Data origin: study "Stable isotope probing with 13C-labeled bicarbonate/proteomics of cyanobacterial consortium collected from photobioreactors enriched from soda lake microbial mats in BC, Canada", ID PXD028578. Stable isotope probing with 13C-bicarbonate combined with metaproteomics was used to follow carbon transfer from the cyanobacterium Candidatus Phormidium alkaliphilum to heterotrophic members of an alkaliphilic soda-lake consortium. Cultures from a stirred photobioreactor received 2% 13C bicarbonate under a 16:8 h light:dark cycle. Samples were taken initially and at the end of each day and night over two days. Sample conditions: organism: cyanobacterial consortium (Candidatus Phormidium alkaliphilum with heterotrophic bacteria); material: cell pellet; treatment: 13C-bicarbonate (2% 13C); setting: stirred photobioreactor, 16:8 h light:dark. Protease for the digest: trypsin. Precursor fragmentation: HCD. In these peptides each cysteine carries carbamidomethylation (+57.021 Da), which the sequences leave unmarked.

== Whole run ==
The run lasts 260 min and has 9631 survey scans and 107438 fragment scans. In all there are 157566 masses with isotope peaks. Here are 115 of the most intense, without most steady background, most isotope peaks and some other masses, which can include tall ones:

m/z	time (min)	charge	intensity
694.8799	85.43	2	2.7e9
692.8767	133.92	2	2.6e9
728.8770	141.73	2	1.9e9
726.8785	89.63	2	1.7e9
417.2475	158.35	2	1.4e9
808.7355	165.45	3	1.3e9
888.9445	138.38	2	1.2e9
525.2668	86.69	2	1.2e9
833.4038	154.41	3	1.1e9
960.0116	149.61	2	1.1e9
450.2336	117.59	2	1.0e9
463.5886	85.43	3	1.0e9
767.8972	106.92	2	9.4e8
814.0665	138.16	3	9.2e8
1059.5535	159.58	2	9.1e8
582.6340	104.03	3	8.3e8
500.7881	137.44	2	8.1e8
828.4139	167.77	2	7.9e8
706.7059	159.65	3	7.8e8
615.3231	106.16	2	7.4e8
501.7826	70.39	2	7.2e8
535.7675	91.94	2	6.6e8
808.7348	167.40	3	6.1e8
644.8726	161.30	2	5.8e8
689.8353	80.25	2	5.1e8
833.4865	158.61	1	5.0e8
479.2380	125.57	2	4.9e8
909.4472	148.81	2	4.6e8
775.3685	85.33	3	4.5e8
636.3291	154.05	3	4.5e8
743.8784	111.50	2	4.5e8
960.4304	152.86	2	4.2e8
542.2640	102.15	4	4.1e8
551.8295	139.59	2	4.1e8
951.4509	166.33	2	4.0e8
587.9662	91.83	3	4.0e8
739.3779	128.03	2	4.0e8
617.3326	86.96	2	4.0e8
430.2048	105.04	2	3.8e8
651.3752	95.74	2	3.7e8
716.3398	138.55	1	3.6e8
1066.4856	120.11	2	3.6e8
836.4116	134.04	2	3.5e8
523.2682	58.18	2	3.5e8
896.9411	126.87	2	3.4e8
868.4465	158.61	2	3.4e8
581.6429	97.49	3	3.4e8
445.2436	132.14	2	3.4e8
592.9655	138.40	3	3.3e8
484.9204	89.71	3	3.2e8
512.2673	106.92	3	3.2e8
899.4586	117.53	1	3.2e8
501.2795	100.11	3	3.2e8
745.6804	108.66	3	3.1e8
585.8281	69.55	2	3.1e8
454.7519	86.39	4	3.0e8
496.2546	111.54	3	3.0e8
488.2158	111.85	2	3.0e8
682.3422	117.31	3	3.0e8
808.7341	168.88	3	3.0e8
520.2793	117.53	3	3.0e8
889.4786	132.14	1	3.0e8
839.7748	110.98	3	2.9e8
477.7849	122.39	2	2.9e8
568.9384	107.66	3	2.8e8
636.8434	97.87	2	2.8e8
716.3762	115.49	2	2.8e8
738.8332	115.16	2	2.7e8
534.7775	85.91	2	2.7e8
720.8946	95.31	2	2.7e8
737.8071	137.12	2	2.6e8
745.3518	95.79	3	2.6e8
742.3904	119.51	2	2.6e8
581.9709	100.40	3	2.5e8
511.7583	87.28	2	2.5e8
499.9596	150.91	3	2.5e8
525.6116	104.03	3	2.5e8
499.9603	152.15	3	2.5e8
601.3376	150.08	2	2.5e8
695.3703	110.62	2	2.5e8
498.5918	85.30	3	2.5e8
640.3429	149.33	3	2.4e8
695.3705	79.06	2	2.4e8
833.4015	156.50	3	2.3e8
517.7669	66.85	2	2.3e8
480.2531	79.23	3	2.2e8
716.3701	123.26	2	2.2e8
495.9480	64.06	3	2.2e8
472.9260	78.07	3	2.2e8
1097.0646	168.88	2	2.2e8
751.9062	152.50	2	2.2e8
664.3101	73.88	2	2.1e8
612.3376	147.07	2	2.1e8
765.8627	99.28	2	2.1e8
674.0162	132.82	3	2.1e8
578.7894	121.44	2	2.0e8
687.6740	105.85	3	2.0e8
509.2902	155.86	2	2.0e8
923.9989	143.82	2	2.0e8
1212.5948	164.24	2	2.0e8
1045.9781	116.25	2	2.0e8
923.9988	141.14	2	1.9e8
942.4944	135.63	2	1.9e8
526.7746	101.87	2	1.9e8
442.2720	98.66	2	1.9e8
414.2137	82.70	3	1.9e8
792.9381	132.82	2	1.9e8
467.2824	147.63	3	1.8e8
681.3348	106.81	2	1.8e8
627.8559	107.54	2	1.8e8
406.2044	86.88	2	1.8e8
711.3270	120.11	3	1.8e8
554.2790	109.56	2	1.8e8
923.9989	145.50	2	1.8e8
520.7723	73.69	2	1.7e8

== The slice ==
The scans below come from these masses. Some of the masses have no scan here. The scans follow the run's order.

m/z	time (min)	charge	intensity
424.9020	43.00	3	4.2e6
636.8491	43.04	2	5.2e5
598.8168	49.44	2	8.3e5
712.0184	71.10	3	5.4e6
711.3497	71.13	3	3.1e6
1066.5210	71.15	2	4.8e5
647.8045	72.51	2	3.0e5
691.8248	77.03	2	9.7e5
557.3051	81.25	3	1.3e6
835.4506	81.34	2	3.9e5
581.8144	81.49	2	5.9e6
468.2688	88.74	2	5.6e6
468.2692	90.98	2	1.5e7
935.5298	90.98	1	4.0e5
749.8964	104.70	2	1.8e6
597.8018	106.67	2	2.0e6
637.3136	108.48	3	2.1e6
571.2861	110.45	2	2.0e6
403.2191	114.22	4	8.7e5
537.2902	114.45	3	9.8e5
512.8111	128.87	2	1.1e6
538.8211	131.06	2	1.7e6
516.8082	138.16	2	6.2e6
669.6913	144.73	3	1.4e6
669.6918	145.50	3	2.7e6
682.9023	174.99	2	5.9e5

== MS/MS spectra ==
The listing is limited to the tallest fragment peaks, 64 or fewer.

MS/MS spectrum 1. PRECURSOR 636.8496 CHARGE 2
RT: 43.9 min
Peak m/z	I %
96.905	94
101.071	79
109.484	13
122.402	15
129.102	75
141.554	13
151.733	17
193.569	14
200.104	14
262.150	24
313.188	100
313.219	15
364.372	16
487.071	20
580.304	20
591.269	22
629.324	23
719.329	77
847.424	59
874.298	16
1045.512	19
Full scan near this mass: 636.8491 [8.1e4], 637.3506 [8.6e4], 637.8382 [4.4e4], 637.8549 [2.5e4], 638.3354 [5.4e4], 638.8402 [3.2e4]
Matched peaks:
262.150  y2
591.269  y5
719.329  y6
847.424  y7
580.304  y10²⁺
313.188  b3
200.104  int(AQ)
101.071  imm. Q
Possible sequences:
* LAQLKQEAESR	0.99

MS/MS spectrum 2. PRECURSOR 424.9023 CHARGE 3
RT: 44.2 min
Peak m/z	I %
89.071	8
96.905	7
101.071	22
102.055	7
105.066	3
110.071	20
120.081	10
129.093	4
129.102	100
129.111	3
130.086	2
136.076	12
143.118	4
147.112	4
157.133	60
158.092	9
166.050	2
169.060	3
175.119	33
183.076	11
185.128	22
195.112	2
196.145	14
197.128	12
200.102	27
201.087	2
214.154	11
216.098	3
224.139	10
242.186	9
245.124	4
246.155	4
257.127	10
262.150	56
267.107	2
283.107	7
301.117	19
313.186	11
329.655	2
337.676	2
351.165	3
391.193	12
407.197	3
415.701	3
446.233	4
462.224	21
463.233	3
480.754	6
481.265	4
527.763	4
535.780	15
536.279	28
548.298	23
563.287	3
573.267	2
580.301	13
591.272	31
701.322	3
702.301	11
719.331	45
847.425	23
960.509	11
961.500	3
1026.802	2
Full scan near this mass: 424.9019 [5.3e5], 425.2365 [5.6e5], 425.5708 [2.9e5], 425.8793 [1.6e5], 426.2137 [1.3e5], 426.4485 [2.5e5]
The same neutral mass as scan 1, in a different charge state and at about the same time. Shared peaks include scan 1's b3, y2, y5, y6, y7 and y10²⁺.
Matched peaks:
175.119  y1
262.150  y2
391.193  y3
591.272  y5
719.331  y6
847.425  y7
960.509  y8
480.754  y8²⁺
580.301  y10²⁺
185.128  b2
313.186  b3
158.092  y1-NH3
245.124  y2-NH3
573.267  y5-H2O
701.322  y6-H2O
702.301  y6-NH3
351.165  y6-H2O²⁺
415.701  y7-NH3²⁺
535.780  y9-H2O²⁺
536.279  y9-NH3²⁺
157.133  a2
183.076  int(EA-H2O)
200.102  int(AQ)
201.087  int(EA)
242.186  int(LK)
101.071  imm. Q
102.055  imm. E
Possible sequences:
* LAQLKQEAESR	0.99

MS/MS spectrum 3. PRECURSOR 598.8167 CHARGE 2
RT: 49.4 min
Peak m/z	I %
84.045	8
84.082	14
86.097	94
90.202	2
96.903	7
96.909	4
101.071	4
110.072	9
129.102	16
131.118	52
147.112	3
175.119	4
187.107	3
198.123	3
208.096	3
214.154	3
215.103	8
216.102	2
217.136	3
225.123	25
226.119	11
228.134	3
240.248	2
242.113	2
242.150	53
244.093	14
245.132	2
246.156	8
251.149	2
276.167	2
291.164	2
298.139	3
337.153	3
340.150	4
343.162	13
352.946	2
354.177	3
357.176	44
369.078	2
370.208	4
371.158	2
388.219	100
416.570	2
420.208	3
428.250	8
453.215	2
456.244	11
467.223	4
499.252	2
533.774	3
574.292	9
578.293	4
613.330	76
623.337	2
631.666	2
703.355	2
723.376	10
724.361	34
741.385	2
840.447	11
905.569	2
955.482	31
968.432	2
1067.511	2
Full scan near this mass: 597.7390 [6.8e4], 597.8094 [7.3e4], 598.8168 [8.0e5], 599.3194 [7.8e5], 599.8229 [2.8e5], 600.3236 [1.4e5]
Matched peaks:
147.112  y1
291.164  y3
388.219  y4
613.330  y6
741.385  y7
840.447  y8
955.482  y9
242.150  b2
357.176  b3
456.244  b4
129.102  y1-H2O
370.208  y4-H2O
499.252  y5-NH3
723.376  y7-H2O
724.361  y7-NH3
225.123  b2-NH3
340.150  b3-NH3
214.154  a2
428.250  a4
187.107  int(DV-CO)
198.123  int(QP-CO)
215.103  int(DV)
226.119  int(QP)
228.134  int(VQ)
242.113  int(PGS)
244.093  int(QD)
343.162  int(QDV)
354.177  int(QPQ)
467.223  int(PQPGS)
84.045  imm. Q-NH3
84.082  imm. K-NH3
86.097  imm. L/I
101.071  imm. Q
Possible sequences:
* LQDVQPQPGSK	0.99

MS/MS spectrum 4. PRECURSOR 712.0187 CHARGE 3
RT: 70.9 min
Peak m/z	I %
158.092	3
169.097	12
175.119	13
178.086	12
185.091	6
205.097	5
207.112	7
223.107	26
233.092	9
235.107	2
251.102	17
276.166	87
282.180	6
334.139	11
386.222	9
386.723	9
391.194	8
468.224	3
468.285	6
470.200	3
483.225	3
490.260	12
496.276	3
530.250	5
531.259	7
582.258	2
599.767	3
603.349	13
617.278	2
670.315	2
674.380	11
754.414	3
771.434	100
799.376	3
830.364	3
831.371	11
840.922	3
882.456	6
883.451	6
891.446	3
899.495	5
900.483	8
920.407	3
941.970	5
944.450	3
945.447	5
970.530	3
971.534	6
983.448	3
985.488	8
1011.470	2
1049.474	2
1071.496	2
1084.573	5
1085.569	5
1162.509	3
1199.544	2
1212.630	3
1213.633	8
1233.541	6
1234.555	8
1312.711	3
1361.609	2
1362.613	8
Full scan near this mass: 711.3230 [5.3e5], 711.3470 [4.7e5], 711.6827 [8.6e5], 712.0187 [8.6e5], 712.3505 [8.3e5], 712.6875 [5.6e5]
Matched peaks:
175.119  y1
276.166  y2
391.194  y3
490.260  y4
603.349  y5
674.380  y6
771.434  y7
386.222  y7²⁺
899.495  y8
970.530  y9
1084.573  y10
1212.630  y11
251.102  b2
920.407  b9
1162.509  b11
1233.541  b12
617.278  b12²⁺
1361.609  b13
158.092  y1-NH3
754.414  y7-NH3
882.456  y8-NH3
233.092  b2-H2O
334.139  b3-H2O
223.107  a2
169.097  int(PA)
282.180  int(PAL)
496.276  int(PALVD)
386.723  y7²⁺+i
971.534  y9+i
1085.569  y10+i
1213.633  y11+i
1362.613  b13+i
Possible sequences:
* YSTTGSSHVQNAQPALVDTR via the M+2 peak	0.98

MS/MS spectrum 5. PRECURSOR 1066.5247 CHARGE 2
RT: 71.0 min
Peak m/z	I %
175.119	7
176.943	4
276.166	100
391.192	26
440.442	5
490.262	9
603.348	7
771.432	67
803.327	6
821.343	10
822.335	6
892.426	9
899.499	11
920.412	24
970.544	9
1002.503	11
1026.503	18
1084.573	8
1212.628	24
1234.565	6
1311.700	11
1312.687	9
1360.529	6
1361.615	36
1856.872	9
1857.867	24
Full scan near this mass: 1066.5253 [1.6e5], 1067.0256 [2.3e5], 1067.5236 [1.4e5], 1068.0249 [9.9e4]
Matched peaks:
175.119  y1
276.166  y2
391.192  y3
490.262  y4
603.348  y5
771.432  y7
899.499  y8
970.544  y9
1084.573  y10
1212.628  y11
1311.700  y12
821.343  b8
920.412  b9
1361.615  b13
1856.872  b18
803.327  b8-H2O
Possible sequences:
* YSTTGSSHVQNAQPALVDTR	0.99

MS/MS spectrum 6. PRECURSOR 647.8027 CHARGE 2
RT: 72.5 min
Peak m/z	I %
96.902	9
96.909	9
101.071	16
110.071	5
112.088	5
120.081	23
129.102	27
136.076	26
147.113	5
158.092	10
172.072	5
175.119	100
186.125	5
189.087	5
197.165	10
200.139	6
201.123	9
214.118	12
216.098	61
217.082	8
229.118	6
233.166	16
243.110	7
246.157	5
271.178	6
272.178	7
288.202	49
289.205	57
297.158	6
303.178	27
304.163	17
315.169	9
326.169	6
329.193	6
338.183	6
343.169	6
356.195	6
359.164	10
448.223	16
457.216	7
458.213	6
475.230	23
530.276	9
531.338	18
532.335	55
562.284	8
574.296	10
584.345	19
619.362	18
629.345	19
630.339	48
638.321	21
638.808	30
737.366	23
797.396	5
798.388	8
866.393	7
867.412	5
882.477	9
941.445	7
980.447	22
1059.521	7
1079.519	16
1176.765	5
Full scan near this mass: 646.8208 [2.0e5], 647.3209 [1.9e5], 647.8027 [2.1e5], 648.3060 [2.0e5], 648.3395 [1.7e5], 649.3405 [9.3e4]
Matched peaks:
175.119  y1
303.178  y3
475.230  y5
574.296  y6
737.366  y7
866.393  y8
980.447  y9
1079.519  y10
216.098  b2
315.169  b3
158.092  y1-NH3
457.216  y5-H2O
297.158  b3-H2O
638.808  prec-H2O²⁺
112.088  imm. R-NH3
136.076  imm. Y
Possible sequences:
* TNVNEYVGDAGR	0.99

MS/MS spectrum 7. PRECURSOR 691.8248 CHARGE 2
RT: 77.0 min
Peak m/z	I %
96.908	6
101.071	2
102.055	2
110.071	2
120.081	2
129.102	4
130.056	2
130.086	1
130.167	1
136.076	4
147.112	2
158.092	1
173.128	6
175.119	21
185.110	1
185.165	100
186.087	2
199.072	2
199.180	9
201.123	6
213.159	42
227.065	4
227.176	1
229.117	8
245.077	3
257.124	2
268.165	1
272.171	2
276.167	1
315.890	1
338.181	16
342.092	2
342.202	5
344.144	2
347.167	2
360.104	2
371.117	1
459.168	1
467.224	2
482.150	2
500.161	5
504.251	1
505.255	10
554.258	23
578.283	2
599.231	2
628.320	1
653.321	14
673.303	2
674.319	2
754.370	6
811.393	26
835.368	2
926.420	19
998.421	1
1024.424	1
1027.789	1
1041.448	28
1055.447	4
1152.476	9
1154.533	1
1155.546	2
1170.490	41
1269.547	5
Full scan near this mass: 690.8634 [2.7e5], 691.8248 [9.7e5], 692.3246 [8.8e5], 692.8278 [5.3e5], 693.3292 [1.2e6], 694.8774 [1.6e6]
Matched peaks:
175.119  y1
338.181  y2
467.224  y3
554.258  y4
653.321  y5
754.370  y6
811.393  y7
926.420  y8
1041.448  y9
1170.490  y10
1269.547  y11
213.159  b2
342.202  b3
158.092  y1-NH3
1024.424  y9-NH3
1152.476  y10-H2O
185.165  a2
173.128  int(TV-CO)
201.123  int(TV)
227.065  int(ED-H2O)
229.117  int(VE)
245.077  int(ED)
342.092  int(EDD-H2O)
344.144  int(VED)
360.104  int(EDD)
459.168  int(VEDD)
102.055  imm. E
136.076  imm. Y
Possible sequences:
* IVEDDGTVSEYR	0.99

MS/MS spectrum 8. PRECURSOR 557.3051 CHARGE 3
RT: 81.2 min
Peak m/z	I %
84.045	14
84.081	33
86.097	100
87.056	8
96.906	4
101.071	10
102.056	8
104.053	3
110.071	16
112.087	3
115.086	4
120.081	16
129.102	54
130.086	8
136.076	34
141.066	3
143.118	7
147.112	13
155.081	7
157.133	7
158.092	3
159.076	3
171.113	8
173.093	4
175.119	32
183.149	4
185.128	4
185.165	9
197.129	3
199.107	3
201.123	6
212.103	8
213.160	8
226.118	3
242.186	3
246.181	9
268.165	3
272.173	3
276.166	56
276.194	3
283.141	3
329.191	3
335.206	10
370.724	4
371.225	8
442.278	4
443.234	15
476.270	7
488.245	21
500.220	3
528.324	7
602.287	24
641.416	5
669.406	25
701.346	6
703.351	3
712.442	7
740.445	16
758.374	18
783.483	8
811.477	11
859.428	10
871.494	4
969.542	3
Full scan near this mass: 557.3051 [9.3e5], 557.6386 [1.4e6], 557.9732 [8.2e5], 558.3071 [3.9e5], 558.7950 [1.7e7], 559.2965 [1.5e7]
Matched peaks:
175.119  y1
276.166  y2
488.245  y4
602.287  y5
701.346  y6
758.374  y7
859.428  y8
443.234  b4
669.406  b6
335.206  b6²⁺
740.445  b7
370.724  b7²⁺
811.477  b8
969.542  b10
158.092  y1-NH3
476.270  b10-H2O²⁺
712.442  a7
783.483  a8
141.066  int(TG-H2O)
155.081  int(AT-H2O)
157.133  int(AI-CO)
159.076  int(TG)
173.093  int(AT)
185.128  int(AI)
212.103  int(NP)
84.045  imm. Q-NH3
86.097  imm. L/I
87.056  imm. N
101.071  imm. Q
112.087  imm. R-NH3
Possible sequences:
* RSQAILAATGVNPDTR	0.99

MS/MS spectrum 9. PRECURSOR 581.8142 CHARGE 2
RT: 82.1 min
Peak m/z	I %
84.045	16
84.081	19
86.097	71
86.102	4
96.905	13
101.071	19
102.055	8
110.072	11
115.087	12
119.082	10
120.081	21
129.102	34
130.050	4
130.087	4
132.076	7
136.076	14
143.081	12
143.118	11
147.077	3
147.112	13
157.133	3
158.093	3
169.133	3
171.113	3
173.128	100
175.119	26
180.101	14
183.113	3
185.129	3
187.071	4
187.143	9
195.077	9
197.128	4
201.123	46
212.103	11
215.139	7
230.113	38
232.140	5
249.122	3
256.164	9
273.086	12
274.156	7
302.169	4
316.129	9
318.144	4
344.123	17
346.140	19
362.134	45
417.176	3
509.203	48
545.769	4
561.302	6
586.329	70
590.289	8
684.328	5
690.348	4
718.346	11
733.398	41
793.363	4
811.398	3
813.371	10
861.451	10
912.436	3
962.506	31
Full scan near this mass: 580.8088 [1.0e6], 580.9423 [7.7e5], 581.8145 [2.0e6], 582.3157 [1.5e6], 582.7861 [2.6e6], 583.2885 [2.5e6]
Matched peaks:
175.119  y1
586.329  y5
733.398  y6
861.451  y7
962.506  y8
201.123  b2
302.169  b3
158.093  y1-NH3
183.113  b2-H2O
173.128  a2
84.045  imm. Q-NH3
101.071  imm. Q
120.081  imm. F
Possible sequences:
* TVTQFPNTVR	0.99

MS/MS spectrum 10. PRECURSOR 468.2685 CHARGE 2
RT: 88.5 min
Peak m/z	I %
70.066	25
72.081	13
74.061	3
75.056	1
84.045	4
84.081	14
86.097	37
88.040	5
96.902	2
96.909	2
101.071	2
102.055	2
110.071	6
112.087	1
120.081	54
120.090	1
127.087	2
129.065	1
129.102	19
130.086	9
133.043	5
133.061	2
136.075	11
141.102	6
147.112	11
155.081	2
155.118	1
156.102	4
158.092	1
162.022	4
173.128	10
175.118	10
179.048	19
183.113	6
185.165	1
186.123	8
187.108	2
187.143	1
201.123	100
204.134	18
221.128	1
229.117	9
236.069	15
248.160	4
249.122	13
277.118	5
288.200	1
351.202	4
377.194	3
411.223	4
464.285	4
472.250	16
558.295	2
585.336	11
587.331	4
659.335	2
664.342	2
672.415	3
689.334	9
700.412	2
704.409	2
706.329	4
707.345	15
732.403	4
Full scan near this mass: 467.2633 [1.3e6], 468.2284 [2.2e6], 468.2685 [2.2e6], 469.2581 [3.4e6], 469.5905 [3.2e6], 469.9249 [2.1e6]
Matched peaks: no assignments
Possible sequences: unidentified

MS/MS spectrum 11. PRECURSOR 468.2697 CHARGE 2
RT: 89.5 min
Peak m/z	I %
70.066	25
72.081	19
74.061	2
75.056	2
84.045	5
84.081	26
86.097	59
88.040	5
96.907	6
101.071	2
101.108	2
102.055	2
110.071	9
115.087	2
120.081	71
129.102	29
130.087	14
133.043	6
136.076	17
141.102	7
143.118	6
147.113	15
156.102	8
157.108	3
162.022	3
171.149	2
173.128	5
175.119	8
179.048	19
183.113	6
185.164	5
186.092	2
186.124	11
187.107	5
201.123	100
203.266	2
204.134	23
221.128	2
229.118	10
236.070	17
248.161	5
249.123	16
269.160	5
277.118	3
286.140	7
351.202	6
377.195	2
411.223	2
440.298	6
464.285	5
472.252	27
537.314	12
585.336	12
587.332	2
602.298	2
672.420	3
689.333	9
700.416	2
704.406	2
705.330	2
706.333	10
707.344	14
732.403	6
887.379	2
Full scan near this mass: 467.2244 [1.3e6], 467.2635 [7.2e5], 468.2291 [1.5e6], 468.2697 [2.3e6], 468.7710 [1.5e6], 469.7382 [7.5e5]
Matched peaks:
147.113  y1
204.134  y2
351.202  y3
464.285  y4
472.252  b4
585.336  b5
732.403  b6
129.102  y1-H2O
130.087  y1-NH3
186.124  y2-H2O
187.107  y2-NH3
704.406  a6
84.081  imm. K-NH3
86.097  imm. L/I
88.040  imm. D
101.108  imm. K
120.081  imm. F
Possible sequences:
* RLSDLFGK	0.99

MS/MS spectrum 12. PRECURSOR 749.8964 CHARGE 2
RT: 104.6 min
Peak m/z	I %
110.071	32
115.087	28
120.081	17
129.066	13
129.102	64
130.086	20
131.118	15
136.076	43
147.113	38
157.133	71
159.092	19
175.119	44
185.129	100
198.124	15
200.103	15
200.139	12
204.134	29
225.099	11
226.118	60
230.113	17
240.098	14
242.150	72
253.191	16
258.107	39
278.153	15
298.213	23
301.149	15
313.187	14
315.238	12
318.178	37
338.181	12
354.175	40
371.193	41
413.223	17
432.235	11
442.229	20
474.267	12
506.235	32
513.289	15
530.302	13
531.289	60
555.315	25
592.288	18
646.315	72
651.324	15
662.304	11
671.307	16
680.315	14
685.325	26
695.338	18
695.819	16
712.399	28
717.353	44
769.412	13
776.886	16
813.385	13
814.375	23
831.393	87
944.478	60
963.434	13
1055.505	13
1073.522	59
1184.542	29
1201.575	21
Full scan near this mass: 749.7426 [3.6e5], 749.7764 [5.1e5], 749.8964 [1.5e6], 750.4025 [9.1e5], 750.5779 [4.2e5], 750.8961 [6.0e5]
Matched peaks:
147.113  y1
204.134  y2
318.178  y3
474.267  y5
531.289  y6
646.315  y7
717.353  y8
831.393  y9
944.478  y10
1073.522  y11
1201.575  y12
185.129  b2
298.213  b3
555.315  b5
129.102  y1-H2O
130.086  y1-NH3
301.149  y3-NH3
814.375  y9-NH3
1055.505  y11-H2O
592.288  y12-H2O²⁺
157.133  a2
230.113  int(QE-CO)
240.098  int(QE-H2O)
242.150  int(IQ)
258.107  int(QE)
313.187  int(AIQ)
371.193  int(IQE)
442.229  int(AIQE)
Possible sequences:
* LAIQEINAN(+0.98)GGVNGK	0.99

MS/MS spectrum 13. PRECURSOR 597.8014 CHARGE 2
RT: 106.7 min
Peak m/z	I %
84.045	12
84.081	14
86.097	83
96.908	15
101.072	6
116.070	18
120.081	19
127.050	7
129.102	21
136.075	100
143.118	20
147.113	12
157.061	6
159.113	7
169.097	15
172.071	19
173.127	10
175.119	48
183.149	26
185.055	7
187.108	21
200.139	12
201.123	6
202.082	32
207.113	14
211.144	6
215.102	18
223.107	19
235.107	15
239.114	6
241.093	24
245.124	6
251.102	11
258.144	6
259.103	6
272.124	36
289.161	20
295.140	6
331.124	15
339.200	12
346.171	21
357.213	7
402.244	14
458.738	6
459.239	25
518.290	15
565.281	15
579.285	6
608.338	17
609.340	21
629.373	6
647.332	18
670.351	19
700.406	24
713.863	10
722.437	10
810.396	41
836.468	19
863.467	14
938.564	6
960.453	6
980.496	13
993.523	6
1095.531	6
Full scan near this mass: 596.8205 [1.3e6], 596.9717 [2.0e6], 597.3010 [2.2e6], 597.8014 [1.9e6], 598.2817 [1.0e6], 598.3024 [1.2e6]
Matched peaks:
175.119  y1
518.290  y4
647.332  y5
810.396  y6
980.496  y8
1095.531  y9
215.102  b2
272.124  b3
187.108  a2
84.045  imm. E-H2O
86.097  imm. L/I
136.075  imm. Y
Possible sequences:
* VDGLYETIER	0.95
Another precursor seems to contribute: SNEYANLLGGR, 2+, precursor 597.30. Ions: b2 202.082, y3 289.161, b3 331.124, y4 402.244, y6 629.373, y7 700.406, y8 863.467

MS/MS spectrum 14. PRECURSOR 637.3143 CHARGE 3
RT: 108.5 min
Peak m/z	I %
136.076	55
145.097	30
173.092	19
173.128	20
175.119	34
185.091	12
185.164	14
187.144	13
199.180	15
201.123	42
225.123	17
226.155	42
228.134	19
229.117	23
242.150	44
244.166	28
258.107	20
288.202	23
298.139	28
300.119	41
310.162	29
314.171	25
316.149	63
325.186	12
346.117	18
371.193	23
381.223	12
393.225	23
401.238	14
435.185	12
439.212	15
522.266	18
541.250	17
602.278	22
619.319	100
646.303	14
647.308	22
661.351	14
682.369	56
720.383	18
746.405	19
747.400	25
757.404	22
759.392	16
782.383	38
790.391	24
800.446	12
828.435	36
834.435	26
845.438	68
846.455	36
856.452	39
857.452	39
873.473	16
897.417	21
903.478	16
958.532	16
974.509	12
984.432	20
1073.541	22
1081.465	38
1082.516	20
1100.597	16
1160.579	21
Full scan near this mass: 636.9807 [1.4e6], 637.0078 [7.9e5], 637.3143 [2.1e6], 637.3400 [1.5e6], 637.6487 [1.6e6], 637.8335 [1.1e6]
Matched peaks:
175.119  y1
393.225  y3
522.266  y4
619.319  y5
310.162  y5²⁺
782.383  y6
897.417  y7
984.432  y8
541.250  y9²⁺
757.404  b7
828.435  b8
800.446  a8
300.119  int(PSD)
346.117  int(CGQ)
136.076  imm. Y
Possible sequences:
* KIGICGQAPSDYPEFAR via the M+1 peak	0.99

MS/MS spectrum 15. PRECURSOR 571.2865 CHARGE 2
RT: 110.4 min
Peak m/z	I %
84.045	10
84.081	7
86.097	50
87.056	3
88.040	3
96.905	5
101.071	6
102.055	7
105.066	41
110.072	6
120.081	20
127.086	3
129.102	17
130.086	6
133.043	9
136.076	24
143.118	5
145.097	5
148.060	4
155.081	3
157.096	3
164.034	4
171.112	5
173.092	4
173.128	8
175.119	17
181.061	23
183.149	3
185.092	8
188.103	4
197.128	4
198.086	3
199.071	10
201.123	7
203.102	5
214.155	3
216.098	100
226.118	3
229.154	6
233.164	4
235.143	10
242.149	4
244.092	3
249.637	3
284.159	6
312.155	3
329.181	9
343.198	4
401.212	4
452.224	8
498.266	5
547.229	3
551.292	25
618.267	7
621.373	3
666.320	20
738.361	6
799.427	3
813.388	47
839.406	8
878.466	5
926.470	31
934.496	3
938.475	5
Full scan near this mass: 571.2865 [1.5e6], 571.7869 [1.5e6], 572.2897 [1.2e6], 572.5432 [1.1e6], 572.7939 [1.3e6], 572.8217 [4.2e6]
Matched peaks:
175.119  y1
452.224  y3
551.292  y4
666.320  y5
813.388  y6
926.470  y7
216.098  b2
329.181  b3
198.086  b2-H2O
199.071  b2-NH3
312.155  b3-NH3
188.103  a2
214.155  int(QI-CO)
242.149  int(QI)
84.045  imm. Q-NH3
86.097  imm. L/I
87.056  imm. N
88.040  imm. D
101.071  imm. Q
120.081  imm. F
136.076  imm. Y
Possible sequences:
* SQIFDVNYR	0.99

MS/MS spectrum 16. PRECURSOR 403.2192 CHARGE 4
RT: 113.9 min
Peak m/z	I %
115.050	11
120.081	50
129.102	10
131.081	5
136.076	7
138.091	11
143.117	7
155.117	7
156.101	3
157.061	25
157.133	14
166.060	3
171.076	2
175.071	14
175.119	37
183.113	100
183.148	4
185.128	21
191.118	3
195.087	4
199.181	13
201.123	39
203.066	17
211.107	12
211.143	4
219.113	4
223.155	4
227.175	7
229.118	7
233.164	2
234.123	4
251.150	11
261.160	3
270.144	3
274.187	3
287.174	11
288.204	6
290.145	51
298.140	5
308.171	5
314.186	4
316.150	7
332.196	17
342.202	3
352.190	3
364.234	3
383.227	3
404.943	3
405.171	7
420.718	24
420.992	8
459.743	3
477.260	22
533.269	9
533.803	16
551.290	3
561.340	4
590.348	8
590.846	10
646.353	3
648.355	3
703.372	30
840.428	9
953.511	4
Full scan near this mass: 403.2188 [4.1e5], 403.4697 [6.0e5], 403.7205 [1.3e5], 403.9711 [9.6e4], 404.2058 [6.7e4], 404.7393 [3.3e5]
Matched peaks:
175.119  y1
290.145  y2
405.171  y3
533.269  y4
646.353  y5
703.372  y6
352.190  y6²⁺
840.428  y7
420.718  y7²⁺
953.511  y8
477.260  y8²⁺
533.803  y9²⁺
590.348  y10²⁺
229.118  b2
316.150  b3
211.107  b2-H2O
298.140  b3-H2O
201.123  a2
308.171  int(LHG)
342.202  int(DLL)
364.234  int(LLH)
590.846  y10²⁺+i
Possible sequences:
* EVSDLLLHGIKDDR	0.99

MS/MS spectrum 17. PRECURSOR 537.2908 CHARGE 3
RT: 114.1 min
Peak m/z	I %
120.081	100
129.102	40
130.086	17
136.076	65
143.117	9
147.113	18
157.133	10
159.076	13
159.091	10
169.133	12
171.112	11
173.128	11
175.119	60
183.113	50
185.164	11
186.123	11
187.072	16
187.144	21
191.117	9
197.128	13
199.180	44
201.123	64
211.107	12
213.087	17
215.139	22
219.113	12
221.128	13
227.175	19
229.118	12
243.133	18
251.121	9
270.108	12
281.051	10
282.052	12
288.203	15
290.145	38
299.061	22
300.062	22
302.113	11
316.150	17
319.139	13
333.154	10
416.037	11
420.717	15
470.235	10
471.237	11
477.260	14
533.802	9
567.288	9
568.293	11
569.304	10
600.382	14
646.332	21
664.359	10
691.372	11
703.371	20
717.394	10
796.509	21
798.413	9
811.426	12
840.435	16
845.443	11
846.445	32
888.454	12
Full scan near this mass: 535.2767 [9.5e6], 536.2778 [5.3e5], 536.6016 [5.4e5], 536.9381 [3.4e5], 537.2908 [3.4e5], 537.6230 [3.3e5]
The same neutral mass as scan 16, in a different charge state and at about the same time. The peaks in common include scan 16's b3, y1, y2, y6, y7, y7²⁺, y8²⁺ and y9²⁺.
Matched peaks:
175.119  y1
290.145  y2
703.371  y6
840.435  y7
420.717  y7²⁺
477.260  y8²⁺
533.802  y9²⁺
691.372  y12²⁺
229.118  b2
316.150  b3
211.107  b2-H2O
201.123  a2
Possible sequences:
* EVSDLLLHGIKDDR	0.99

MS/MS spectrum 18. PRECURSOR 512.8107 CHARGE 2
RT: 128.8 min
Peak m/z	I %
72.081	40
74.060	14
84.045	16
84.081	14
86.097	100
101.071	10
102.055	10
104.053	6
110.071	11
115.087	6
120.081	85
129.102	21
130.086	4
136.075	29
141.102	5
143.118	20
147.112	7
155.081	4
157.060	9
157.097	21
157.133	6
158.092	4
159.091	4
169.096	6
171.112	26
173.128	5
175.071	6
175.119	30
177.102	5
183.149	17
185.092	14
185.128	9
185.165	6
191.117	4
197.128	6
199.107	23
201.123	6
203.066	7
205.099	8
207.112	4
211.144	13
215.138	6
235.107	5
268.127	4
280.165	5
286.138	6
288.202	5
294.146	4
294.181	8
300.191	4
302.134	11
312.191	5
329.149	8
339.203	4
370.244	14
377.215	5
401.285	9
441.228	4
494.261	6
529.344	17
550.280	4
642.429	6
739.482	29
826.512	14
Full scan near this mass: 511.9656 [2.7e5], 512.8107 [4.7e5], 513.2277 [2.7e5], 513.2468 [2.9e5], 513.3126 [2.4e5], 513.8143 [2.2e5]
Matched peaks:
175.119  y1
288.202  y2
401.285  y3
529.344  y4
642.429  y5
739.482  y6
370.244  y6²⁺
826.512  y7
199.107  b2
286.138  b3
158.092  y1-NH3
268.127  b3-H2O
74.060  a1
171.112  a2
339.203  int(PIQ)
84.045  imm. Q-NH3
86.097  imm. L/I
101.071  imm. Q
Possible sequences:
* TPSPIQILR	0.99

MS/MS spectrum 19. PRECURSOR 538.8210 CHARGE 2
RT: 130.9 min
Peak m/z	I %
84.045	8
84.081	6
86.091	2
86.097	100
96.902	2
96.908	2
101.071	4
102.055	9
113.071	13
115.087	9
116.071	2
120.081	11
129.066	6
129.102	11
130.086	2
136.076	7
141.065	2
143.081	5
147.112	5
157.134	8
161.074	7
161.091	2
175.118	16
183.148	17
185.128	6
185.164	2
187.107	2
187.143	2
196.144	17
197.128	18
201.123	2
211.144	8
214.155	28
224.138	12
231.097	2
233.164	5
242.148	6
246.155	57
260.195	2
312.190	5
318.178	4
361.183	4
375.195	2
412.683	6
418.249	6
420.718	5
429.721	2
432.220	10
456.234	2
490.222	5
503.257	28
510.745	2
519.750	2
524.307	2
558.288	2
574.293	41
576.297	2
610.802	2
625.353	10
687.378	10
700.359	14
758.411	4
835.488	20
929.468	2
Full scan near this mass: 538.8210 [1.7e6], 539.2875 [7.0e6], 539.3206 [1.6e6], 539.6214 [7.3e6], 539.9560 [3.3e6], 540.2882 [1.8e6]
Matched peaks:
147.112  y1
260.195  y2
524.307  y4
625.353  y5
835.488  y7
418.249  y7²⁺
242.148  b2
129.102  y1-H2O
130.086  y1-NH3
224.138  b2-H2O
101.071  a1
214.155  a2
312.190  int(PLT)
576.297  int(PLTTY)
84.045  imm. Q-NH3
84.081  imm. K-NH3
86.097  imm. L/I
136.076  imm. Y
Possible sequences:
* QLPLTTYLK	0.99

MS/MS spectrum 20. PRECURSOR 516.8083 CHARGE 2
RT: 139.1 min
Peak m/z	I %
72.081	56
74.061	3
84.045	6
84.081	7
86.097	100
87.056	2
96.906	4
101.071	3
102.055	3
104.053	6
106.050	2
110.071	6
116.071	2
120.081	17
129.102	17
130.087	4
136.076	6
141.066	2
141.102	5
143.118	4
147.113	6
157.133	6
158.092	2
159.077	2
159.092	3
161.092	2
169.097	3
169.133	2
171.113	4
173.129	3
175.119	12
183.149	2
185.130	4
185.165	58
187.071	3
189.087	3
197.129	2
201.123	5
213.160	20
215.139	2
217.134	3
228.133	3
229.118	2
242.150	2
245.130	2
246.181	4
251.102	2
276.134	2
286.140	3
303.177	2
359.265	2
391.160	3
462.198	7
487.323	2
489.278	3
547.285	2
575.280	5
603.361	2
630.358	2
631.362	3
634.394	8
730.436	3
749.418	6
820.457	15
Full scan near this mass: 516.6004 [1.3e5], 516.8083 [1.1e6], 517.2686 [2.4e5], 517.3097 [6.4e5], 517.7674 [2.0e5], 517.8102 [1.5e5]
Matched peaks:
147.113  y1
246.181  y2
359.265  y3
487.323  y5
634.394  y6
749.418  y7
820.457  y8
213.160  b2
129.102  y1-H2O
130.087  y1-NH3
185.165  a2
157.133  int(LA-CO)
159.077  int(AD-CO)
185.130  int(LA)
187.071  int(AD)
242.150  int(GAI)
276.134  int(FGA)
391.160  int(ADFG)
72.081  imm. V
84.081  imm. K-NH3
86.097  imm. L/I
120.081  imm. F
Possible sequences:
* VLADFGAIVK	0.99

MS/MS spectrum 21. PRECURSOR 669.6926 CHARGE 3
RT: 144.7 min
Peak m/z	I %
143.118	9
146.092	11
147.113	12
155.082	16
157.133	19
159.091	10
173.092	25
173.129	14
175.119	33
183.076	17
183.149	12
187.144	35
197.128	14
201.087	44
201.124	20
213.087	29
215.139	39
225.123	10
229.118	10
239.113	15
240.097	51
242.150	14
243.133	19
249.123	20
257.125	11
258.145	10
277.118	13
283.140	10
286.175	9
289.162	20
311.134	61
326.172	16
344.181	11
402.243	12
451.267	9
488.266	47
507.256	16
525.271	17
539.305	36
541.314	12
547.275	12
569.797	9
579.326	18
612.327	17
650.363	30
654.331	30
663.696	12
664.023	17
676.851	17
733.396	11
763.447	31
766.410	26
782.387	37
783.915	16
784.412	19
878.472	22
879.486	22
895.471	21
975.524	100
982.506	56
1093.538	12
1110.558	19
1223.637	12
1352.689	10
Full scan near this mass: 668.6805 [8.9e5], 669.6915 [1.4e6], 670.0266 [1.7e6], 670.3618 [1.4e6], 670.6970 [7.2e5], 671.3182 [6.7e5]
Matched peaks:
175.119  y1
289.162  y2
402.243  y3
539.305  y4
654.331  y5
782.387  y6
895.471  y7
982.506  y8
1110.558  y9
1223.637  y10
612.327  y10²⁺
1352.689  y11
676.851  y11²⁺
733.396  y12²⁺
783.915  y13²⁺
257.125  b2
784.412  b7
1093.538  y9-NH3
547.275  y9-NH3²⁺
239.113  b2-H2O
240.097  b2-NH3
311.134  b3-NH3
525.271  b5-NH3
766.410  b7-H2O
879.486  b8-H2O
663.696  prec-H2O³⁺
664.023  prec-NH3³⁺
173.129  int(SL-CO)
187.144  int(LT-CO)
197.128  int(LT-H2O)
201.124  int(SL)
215.139  int(LT)
225.123  int(IE-H2O)
242.150  int(LQ)
243.133  int(IE)
286.175  int(ALT)
326.172  int(TIE-H2O)
344.181  int(TIE)
Possible sequences:
* QQALTIELQSLQDHLNR	0.99

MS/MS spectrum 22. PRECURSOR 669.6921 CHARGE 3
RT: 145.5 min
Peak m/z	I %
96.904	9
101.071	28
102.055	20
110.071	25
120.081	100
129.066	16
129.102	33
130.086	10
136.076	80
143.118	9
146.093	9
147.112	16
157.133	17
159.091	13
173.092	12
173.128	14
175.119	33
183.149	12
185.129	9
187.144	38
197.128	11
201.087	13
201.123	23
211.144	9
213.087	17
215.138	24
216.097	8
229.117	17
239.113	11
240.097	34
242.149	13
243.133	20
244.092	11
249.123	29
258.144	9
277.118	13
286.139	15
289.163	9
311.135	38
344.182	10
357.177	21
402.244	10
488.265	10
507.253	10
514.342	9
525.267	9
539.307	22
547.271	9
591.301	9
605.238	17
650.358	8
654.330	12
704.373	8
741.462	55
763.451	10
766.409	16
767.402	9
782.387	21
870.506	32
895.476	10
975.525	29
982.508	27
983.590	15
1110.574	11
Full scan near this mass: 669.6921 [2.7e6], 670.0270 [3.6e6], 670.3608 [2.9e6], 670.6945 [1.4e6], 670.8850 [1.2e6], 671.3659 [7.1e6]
The same precursor as scan 21. The peaks in common include scan 21's y2, y3, y4, y5, y6, y7, y8 and y9.
Matched peaks:
175.119  y1
289.163  y2
402.244  y3
539.307  y4
654.330  y5
782.387  y6
895.476  y7
982.508  y8
1110.574  y9
547.271  y9-NH3²⁺
239.113  b2-H2O
240.097  b2-NH3
311.135  b3-NH3
525.267  b5-NH3
766.409  b7-H2O
767.402  b7-NH3
101.071  a1
344.182  int(TIE)
357.177  int(LQD)
102.055  imm. E
110.071  imm. H
Possible sequences:
* QQALTIELQSLQDHLNR	0.99

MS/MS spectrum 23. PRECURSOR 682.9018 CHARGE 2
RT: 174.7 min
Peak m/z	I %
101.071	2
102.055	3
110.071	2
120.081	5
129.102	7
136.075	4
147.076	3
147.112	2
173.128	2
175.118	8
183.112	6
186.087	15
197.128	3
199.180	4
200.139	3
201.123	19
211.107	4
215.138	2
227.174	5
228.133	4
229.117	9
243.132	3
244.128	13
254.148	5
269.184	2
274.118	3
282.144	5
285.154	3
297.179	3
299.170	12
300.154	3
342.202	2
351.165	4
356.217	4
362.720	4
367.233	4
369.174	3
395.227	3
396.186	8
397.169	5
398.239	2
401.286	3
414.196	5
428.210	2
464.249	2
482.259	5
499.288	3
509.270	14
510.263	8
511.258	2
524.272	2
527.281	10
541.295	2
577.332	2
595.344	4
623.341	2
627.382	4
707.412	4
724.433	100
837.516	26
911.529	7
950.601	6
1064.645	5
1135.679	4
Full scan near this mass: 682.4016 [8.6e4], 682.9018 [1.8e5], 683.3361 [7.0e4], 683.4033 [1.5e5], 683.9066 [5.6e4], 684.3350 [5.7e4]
Matched peaks:
175.118  y1
401.286  y3
627.382  y5
724.433  y6
362.720  y6²⁺
837.516  y7
950.601  y8
1064.645  y9
1135.679  y10
229.117  b2
300.154  b3
414.196  b4
527.281  b5
707.412  y6-NH3
211.107  b2-H2O
282.144  b3-H2O
396.186  b4-H2O
397.169  b4-NH3
509.270  b5-H2O
623.341  b6-NH3
102.055  a1
201.123  a2
499.288  a5
186.087  int(AN)
199.180  int(LL-CO)
200.139  int(NL-CO)
215.138  int(EL-CO)
227.174  int(LL)
228.133  int(NL)
243.132  int(EL)
285.154  int(VAN)
299.170  int(ANL)
356.217  int(ELL)
398.239  int(VANL)
Possible sequences:
* EVANLLPPELLR via the M+1 peak	0.99

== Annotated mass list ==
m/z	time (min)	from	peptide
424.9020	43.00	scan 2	LAQLKQEAESR
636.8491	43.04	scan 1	LAQLKQEAESR
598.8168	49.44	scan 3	LQDVQPQPGSK
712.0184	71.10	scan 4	YSTTGSSHVQNAQPALVDTR via the M+2 peak
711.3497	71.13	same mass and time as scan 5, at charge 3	YSTTGSSHVQNAQPALVDTR
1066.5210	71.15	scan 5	YSTTGSSHVQNAQPALVDTR
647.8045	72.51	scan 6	TNVNEYVGDAGR
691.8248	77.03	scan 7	IVEDDGTVSEYR
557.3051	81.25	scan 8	RSQAILAATGVNPDTR
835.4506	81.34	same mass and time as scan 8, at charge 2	RSQAILAATGVNPDTR
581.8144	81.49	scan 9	TVTQFPNTVR
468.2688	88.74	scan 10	unlabelled
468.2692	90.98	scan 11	RLSDLFGK
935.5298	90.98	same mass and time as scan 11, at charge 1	RLSDLFGK
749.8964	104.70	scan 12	LAIQEINAN(+0.98)GGVNGK
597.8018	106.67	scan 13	VDGLYETIER
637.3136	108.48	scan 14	KIGICGQAPSDYPEFAR via the M+1 peak
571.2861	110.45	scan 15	SQIFDVNYR
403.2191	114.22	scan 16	EVSDLLLHGIKDDR
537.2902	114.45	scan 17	EVSDLLLHGIKDDR
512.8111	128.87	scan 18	TPSPIQILR
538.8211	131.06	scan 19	QLPLTTYLK
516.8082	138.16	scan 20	VLADFGAIVK
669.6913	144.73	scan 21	QQALTIELQSLQDHLNR
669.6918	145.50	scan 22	QQALTIELQSLQDHLNR
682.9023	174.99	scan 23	EVANLLPPELLR via the M+1 peak